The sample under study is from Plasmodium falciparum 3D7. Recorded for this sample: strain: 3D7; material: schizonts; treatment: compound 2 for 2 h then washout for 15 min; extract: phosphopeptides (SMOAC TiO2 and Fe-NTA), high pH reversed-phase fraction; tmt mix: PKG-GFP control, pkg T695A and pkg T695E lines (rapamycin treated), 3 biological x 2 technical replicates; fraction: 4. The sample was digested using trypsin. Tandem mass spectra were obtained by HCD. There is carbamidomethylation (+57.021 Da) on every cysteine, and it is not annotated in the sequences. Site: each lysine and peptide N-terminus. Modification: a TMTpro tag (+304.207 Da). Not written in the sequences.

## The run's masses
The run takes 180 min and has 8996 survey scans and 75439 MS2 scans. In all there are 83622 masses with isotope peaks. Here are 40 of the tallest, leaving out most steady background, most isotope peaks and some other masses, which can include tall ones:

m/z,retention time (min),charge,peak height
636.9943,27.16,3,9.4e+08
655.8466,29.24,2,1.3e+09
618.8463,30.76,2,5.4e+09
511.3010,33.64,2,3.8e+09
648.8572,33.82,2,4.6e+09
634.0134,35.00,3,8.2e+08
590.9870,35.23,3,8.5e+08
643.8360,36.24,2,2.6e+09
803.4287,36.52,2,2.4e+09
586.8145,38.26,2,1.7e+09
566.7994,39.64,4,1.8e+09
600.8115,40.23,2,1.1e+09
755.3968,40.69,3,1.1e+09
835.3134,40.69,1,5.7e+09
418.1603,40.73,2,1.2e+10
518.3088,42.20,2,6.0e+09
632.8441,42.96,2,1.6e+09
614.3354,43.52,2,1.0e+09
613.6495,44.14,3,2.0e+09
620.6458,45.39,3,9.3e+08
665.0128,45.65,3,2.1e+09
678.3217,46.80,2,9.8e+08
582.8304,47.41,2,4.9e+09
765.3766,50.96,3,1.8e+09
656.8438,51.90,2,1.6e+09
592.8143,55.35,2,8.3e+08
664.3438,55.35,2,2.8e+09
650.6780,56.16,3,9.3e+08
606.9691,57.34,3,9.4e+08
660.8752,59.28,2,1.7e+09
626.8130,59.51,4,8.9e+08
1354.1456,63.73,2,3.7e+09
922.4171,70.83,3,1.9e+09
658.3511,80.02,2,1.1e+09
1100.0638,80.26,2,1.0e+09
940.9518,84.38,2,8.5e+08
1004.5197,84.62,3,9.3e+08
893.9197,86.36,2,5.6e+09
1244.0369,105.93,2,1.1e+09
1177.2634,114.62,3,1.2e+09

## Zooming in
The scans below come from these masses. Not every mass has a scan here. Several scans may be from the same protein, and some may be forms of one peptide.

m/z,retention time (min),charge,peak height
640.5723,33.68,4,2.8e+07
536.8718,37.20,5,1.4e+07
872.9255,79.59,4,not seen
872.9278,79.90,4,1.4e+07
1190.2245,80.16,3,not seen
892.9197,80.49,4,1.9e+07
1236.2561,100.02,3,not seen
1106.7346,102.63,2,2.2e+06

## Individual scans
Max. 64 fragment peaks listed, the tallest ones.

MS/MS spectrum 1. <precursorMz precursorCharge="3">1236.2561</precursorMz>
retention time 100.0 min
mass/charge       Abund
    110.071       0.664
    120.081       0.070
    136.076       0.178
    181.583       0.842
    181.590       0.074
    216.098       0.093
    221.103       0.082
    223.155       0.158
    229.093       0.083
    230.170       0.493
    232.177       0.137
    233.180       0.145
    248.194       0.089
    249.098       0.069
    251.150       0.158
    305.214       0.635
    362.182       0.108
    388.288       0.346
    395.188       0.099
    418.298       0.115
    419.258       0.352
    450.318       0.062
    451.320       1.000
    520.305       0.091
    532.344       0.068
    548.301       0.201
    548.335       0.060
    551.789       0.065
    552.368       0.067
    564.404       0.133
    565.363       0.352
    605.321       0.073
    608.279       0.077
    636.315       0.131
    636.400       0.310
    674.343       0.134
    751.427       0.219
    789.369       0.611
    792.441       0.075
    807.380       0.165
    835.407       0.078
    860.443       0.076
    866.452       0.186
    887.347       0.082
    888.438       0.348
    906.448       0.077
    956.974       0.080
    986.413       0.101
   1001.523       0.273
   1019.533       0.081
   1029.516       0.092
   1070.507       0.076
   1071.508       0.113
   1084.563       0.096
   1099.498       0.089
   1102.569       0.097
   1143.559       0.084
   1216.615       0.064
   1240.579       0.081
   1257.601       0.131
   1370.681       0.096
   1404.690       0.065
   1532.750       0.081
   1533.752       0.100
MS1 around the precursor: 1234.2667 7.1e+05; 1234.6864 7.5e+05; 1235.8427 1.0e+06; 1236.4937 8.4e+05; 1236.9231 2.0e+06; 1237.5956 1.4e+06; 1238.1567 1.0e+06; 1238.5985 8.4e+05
Matched peaks:
451.320: y1
110.071: immonium H
305.214: tag ion
789.369: b5-H3PO4
419.258: b1
565.363: y2
888.438: b6-H3PO4
636.400: y3
1001.523: b7-H3PO4
751.427: y4
548.301: b2
866.452: y5
136.076: immonium Y
251.150: HL internal
223.155: HL-CO internal
674.343: b4-H3PO4
1257.601: y8
1071.508: a7
986.413: b6
1533.752: b12-H3PO4 isotope
1102.569: b8-H3PO4
1370.681: y9
216.098: TN internal
1029.516: y6
520.305: a2
1099.498: b7
1143.559: y7
229.093: NN internal
887.347: b5
1240.579: y8-NH3
1532.750: b12-H3PO4
835.407: b13-H3PO4++
1070.507: b17-H3PO4++
605.321: b3
1404.690: b11-H3PO4
1216.615: b9-H3PO4
548.335: y2-NH3
Suggested sequence: NEGS[Phospho]DVLTNSTQHLENNVINNYDDANK
ID confidence: very high

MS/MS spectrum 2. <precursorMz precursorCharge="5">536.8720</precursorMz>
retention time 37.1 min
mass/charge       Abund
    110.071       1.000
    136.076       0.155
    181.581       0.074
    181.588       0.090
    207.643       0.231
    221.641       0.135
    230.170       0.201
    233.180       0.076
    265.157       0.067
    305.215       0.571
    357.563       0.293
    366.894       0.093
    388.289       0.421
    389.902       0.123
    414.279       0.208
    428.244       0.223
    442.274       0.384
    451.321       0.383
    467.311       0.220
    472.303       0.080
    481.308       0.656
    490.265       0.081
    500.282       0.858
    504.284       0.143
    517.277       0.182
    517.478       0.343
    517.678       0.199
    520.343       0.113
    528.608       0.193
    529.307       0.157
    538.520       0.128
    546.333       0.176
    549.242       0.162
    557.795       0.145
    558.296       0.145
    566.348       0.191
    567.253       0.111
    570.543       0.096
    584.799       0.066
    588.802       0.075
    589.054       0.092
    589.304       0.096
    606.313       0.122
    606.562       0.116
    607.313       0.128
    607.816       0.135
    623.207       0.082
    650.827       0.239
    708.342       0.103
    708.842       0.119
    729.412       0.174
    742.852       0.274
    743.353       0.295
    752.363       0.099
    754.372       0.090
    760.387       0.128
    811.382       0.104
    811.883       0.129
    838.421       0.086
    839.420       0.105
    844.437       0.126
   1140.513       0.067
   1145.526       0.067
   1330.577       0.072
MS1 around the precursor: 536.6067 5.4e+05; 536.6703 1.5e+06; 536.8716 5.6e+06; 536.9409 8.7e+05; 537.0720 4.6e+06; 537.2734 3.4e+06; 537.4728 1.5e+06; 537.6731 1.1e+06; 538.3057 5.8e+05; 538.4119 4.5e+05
Matched peaks:
110.071: immonium H
500.282: y5++
481.308: b3++
305.215: tag ion
442.274: b1
451.321: y1
517.478: precursor-H3PO4^5 isotope
743.353: y10-H3PO4++ isotope
742.852: y10-H3PO4++
650.827: y8++
414.279: a1
517.678: precursor-H3PO4^5 2nd isotope
566.348: y2
517.277: precursor-H3PO4^5
729.412: y3
549.242: DNRY internal
529.307: b2
136.076: immonium Y
558.296: y6++ isotope
557.795: y6++
221.641: b1++
811.883: y11-H3PO4++ isotope
708.842: y9++ isotope
520.343: SK internal
811.382: y11-H3PO4++
708.342: y9++
366.894: b4+++
472.303: b3-H2O++
265.157: b2++
Suggested sequence: HSKHS[Phospho]DADDNRYDK
ID confidence: very high

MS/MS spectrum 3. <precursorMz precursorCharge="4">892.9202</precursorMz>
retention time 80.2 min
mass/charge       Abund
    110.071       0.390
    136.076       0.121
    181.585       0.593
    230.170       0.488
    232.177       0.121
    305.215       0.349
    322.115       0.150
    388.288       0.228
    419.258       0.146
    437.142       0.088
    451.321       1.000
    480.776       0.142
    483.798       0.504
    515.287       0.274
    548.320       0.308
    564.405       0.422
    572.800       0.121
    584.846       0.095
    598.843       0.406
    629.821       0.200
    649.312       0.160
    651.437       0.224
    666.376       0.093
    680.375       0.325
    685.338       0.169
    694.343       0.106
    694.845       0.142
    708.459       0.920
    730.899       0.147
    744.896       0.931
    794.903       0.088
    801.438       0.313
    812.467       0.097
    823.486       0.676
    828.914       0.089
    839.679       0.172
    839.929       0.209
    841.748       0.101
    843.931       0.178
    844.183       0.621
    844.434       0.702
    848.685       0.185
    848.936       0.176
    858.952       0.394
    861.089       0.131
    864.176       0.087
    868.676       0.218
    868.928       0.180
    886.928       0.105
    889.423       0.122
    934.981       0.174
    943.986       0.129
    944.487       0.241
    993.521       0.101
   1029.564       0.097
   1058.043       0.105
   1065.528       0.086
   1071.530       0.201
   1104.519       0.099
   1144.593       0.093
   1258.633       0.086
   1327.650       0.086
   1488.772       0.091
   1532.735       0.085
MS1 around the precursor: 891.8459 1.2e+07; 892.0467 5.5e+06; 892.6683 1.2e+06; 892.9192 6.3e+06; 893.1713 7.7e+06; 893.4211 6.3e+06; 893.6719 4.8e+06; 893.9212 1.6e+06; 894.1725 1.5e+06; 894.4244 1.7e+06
Matched peaks:
451.321: y1
744.896: b7++
708.459: y4
823.486: y5
483.798: b3++
564.405: y2
598.843: b5++
858.952: b9++
110.071: immonium H
305.215: tag ion
680.375: b6++
801.438: b8++
548.320: b4++
515.287: y7-H3PO4++
944.487: b11-H3PO4++ isotope
651.437: y3
629.821: y9-H3PO4++
419.258: b1
480.776: y6++
694.845: y10-H3PO4++ isotope
943.986: b11-H3PO4++
136.076: immonium Y
572.800: y8-H3PO4++
694.343: y10-H3PO4++
1058.043: b13-H3PO4++
993.521: b12-H3PO4++
1029.564: y7-H3PO4
1144.593: y8-H3PO4
1258.633: y9-H3PO4
Suggested sequence: NKDETYEIDS[Phospho]TVENDS[Phospho]HDGSLK
ID confidence: low
Lower-ranked matches: NKDETYEIDST[Phospho]VENDS[Phospho]HDGSLK - low

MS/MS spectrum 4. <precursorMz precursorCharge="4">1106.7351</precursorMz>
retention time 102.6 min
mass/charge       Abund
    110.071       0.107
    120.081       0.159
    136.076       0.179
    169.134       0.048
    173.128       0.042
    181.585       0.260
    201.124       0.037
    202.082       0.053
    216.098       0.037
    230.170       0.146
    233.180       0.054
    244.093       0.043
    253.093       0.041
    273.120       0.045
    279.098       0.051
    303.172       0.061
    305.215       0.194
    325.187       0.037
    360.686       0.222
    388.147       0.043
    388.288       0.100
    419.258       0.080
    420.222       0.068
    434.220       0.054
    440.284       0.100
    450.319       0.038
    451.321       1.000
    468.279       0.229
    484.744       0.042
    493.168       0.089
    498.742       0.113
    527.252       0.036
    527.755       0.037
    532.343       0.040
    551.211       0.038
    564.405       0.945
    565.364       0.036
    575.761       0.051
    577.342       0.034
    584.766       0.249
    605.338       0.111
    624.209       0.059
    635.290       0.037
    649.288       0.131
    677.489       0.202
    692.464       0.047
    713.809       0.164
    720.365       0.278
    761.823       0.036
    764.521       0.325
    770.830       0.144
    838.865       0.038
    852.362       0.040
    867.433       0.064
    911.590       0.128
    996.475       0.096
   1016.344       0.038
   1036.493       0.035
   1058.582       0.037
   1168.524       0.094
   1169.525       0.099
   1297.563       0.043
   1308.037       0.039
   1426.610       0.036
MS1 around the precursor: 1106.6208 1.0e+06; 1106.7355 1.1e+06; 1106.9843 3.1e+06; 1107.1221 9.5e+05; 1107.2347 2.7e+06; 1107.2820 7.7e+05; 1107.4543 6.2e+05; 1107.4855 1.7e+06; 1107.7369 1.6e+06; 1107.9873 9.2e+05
Matched peaks:
451.321: y1
564.405: y2
764.521: y4
720.365: b3
584.766: b7++
468.279: b1
360.686: b3++
677.489: y3
305.215: tag ion
136.076: immonium Y
713.809: b9++
120.081: immonium F
770.830: b10++
649.288: b8++
911.590: y5
498.742: b5++
605.338: b2
110.071: immonium H
440.284: a1
1169.525: b7 isotope
996.475: b5
1168.524: b7
867.433: b4
303.172: b2++
434.220: b4++
202.082: NS internal
575.761: b7-H2O++
279.098: YD internal
1297.563: b8
244.093: EN internal
173.128: SI-CO internal
253.093: HD internal
852.362: b11++
527.755: b6++ isotope
216.098: NT internal
201.124: SI internal
527.252: b6++
761.823: b10-H2O++
1426.610: b9
577.342: a2
Suggested sequence: YHDFEGDEENYNTSERDENSM[Oxidation]YDS[Phospho]NAFSIIK
ID confidence: very low
Lower-ranked matches: YHDFEGDEENYNTSERDENS[Phospho]M[Oxidation]YDSNAFSIIK - very low; YHDFEGDEENYNTS[Phospho]ERDENSM[Oxidation]YDSNAFSIIK - very low; YHDFEGDEENYNT[Phospho]SERDENSM[Oxidation]YDSNAFSIIK - very low

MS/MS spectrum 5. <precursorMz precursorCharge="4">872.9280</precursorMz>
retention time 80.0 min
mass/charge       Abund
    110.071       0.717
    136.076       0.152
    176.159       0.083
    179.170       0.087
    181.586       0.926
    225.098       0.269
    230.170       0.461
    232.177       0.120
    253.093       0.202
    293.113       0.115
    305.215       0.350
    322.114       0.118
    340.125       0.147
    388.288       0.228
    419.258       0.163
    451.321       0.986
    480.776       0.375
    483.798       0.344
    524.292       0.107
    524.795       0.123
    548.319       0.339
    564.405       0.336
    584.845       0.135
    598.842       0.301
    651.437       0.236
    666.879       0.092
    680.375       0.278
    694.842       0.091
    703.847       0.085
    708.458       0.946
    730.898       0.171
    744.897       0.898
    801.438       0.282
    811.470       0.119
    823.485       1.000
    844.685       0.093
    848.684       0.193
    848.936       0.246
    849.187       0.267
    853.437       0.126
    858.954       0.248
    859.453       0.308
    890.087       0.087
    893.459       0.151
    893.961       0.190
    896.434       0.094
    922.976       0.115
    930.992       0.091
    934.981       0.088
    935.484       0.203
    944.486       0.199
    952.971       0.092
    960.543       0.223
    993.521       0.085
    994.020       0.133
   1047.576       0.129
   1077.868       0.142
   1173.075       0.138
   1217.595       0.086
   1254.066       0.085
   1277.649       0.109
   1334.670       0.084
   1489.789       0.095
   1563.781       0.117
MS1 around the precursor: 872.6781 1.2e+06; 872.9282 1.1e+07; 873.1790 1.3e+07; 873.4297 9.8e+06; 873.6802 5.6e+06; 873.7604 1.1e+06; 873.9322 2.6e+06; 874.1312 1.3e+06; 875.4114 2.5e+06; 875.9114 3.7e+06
Matched peaks:
823.485: y5
451.321: y1
708.458: y4
744.897: b7++
110.071: immonium H
480.776: y6++
305.215: tag ion
483.798: b3++
548.319: b4++
564.405: y2
859.453: b9++ isotope
598.842: b5++
801.438: b8++
680.375: b6++
225.098: SH internal
858.954: b9++
651.437: y3
960.543: y6
253.093: HD internal
893.961: b10-H3PO4++ isotope
419.258: b1
136.076: immonium Y
893.459: b10-H3PO4++
340.125: DSH internal
994.020: b12-H3PO4++ isotope
1047.576: y7
524.795: y7++ isotope
322.114: DSH-H2O internal
293.113: YE internal
524.292: y7++
993.521: b12-H3PO4++
Suggested sequence: NKDETYEIDS[Phospho]TVENDSHDGSLK
ID confidence: high
Lower-ranked matches: NKDETYEIDST[Phospho]VENDSHDGSLK - very low

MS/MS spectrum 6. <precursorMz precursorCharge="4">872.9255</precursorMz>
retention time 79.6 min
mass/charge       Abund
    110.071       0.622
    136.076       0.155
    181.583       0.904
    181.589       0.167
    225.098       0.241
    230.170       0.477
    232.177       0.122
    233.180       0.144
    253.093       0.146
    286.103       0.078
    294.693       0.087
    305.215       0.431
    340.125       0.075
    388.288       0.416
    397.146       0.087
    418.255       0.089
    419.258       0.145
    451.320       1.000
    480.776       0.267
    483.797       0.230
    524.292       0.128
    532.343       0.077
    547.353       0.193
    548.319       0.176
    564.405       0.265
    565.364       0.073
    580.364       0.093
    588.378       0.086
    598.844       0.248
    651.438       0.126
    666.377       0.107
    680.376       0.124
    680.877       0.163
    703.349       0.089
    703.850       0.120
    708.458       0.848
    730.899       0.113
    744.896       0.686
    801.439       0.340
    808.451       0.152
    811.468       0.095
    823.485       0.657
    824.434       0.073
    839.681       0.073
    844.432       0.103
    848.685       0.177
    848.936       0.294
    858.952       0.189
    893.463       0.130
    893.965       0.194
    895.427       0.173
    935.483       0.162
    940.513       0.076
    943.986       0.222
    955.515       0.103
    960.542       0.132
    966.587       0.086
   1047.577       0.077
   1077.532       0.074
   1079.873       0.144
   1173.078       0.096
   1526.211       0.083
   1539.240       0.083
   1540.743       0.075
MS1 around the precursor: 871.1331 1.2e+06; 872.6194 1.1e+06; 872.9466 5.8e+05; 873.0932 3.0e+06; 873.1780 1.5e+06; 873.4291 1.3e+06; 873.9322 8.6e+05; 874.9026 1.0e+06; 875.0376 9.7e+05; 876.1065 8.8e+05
Same precursor as scan 5 and at about the same time. The peaks in common include that scan's y2, y3, y4, y5, y6, y6++, y7 and y7++.
Matched peaks:
451.320: y1
708.458: y4
744.896: b7++
823.485: y5
110.071: immonium H
305.215: tag ion
801.439: b8++
480.776: y6++
564.405: y2
598.844: b5++
225.098: SH internal
483.797: b3++
943.986: b11-H3PO4++
893.965: b10-H3PO4++ isotope
858.952: b9++
548.319: b4++
895.427: y14-H3PO4++
680.877: b6++ isotope
136.076: immonium Y
253.093: HD internal
419.258: b1
960.542: y6
893.463: b10-H3PO4++
524.292: y7++
651.438: y3
680.376: b6++
703.850: y10++ isotope
703.349: y10++
397.146: SHDG internal
966.587: b3
1047.577: y7
340.125: DSH internal
Suggested sequence: NKDETYEIDS[Phospho]TVENDSHDGSLK
ID confidence: high
Lower-ranked matches: NKDETYEIDST[Phospho]VENDSHDGSLK - very low

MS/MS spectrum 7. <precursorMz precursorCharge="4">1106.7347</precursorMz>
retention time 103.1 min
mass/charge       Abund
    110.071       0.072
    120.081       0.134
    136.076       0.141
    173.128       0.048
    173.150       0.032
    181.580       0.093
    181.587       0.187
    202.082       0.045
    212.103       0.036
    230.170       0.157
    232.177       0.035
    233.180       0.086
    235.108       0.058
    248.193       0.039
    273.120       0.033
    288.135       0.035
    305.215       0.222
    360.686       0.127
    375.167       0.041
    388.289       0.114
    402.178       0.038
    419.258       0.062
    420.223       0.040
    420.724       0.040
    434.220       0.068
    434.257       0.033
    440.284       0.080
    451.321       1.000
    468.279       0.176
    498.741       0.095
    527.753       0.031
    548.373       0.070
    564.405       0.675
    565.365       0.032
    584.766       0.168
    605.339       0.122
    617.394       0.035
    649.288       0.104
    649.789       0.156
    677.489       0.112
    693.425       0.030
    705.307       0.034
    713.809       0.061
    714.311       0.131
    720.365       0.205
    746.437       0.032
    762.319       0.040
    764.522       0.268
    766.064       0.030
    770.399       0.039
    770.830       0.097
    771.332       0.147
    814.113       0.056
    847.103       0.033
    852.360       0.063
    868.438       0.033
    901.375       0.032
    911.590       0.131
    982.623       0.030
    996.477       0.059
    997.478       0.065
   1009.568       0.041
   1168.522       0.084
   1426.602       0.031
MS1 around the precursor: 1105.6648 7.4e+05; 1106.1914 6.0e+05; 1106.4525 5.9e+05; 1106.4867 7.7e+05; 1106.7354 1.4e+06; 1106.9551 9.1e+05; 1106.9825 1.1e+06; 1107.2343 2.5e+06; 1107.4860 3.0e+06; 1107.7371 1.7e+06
Matched peaks:
451.321: y1
564.405: y2
764.522: y4
305.215: tag ion
720.365: b3
468.279: b1
584.766: b7++
649.789: b8++ isotope
771.332: b10++ isotope
136.076: immonium Y
120.081: immonium F
911.590: y5
360.686: b3++
605.339: b2
677.489: y3
649.288: b8++
770.830: b10++
498.741: b5++
1168.522: b7
440.284: a1
110.071: immonium H
434.220: b4++
997.478: b5 isotope
852.360: b11++
713.809: b9++
996.477: b5
235.108: FS internal
202.082: SN internal
762.319: b10-NH3++
273.120: SNA internal
1426.602: b9
982.623: y6
Suggested sequence: YHDFEGDEENYNTSERDENS[Phospho]M[Oxidation]YDSNAFSIIK
ID confidence: very low
Lower-ranked matches: YHDFEGDEENYNTSERDENSM[Oxidation]YDS[Phospho]NAFSIIK - very low; YHDFEGDEENYNTS[Phospho]ERDENSM[Oxidation]YDSNAFSIIK - very low; YHDFEGDEENYNT[Phospho]SERDENSM[Oxidation]YDSNAFSIIK - very low

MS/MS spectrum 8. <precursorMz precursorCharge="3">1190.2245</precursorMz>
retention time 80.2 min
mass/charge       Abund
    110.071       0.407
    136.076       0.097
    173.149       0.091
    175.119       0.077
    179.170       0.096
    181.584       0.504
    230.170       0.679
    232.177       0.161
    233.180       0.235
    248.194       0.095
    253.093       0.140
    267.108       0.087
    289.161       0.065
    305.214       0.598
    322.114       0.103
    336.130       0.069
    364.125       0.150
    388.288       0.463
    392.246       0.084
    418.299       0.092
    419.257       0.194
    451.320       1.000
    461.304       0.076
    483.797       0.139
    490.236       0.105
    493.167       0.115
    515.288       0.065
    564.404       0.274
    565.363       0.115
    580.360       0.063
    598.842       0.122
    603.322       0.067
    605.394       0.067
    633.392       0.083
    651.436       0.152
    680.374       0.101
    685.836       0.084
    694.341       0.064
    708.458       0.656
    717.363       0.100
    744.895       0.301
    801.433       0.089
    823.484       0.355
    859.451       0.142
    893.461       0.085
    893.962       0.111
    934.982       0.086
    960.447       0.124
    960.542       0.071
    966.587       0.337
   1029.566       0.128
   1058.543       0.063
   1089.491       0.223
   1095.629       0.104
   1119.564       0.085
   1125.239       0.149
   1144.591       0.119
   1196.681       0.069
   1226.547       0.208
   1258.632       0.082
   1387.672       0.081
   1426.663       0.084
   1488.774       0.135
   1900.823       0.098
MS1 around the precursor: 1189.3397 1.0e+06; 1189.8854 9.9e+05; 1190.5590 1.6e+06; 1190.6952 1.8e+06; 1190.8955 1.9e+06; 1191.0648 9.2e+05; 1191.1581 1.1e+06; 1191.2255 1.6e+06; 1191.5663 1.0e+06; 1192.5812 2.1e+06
Compared with scan 5, this peptide measures about 79.97 Da heavier. Shared peaks include scan 5's b7++, b8++, y1, y2, y3, y4, y5 and y6.
Matched peaks:
451.320: y1
708.458: y4
305.214: tag ion
110.071: immonium H
823.484: y5
966.587: b3
744.895: b7++
564.404: y2
419.257: b1
651.436: y3
253.093: HD internal
483.797: b3++
1488.774: b7
1029.566: y7-H3PO4
598.842: b5++
1144.591: y8-H3PO4
893.962: b10-H3PO4++ isotope
1095.629: b4
680.374: b6++
136.076: immonium Y
801.433: b8++
893.461: b10-H3PO4++
1258.632: y9-H3PO4
1387.672: y10-H3PO4
960.542: y6
1196.681: b5
515.288: y7-H3PO4++
694.341: y10-H3PO4++
Suggested sequence: NKDETYEIDS[Phospho]TVENDS[Phospho]HDGSLK
ID confidence: high

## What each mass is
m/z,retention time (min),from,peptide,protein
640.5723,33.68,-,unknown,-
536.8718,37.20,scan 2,HSKHS[Phospho]DADDNRYDK,"Pre-mRNA-processing-splicing factor 8, putative (Q8I1X5)"
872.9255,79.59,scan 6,NKDETYEIDS[Phospho]TVENDSHDGSLK (site uncertain),"Pre-mRNA-processing-splicing factor 8, putative (Q8I1X5)"
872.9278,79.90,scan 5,NKDETYEIDS[Phospho]TVENDSHDGSLK (site uncertain),"Pre-mRNA-processing-splicing factor 8, putative (Q8I1X5)"
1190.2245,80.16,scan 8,NKDETYEIDS[Phospho]TVENDS[Phospho]HDGSLK,"Pre-mRNA-processing-splicing factor 8, putative (Q8I1X5)"
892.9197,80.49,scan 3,NKDETYEIDS[Phospho]TVENDS[Phospho]HDGSLK (site uncertain),"Pre-mRNA-processing-splicing factor 8, putative (Q8I1X5)"
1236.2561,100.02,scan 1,NEGS[Phospho]DVLTNSTQHLENNVINNYDDANK,"Pre-mRNA-processing-splicing factor 8, putative (Q8I1X5)"
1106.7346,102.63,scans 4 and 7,YHDFEGDEENYNTSERDENSM[Oxidation]YDS[Phospho]NAFSIIK (site uncertain),"Pre-mRNA-processing-splicing factor 8, putative (Q8I1X5)"

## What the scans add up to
- Scans 1, 2, 3, 4, 5, 6, 7 and 8: 4 peptides of Pre-mRNA-processing-splicing factor 8, putative (PF3D7_0405400, Q8I1X5). These scans cover residues 16-42, 348-378, 759-772 and 842-863 of its 3136 residues.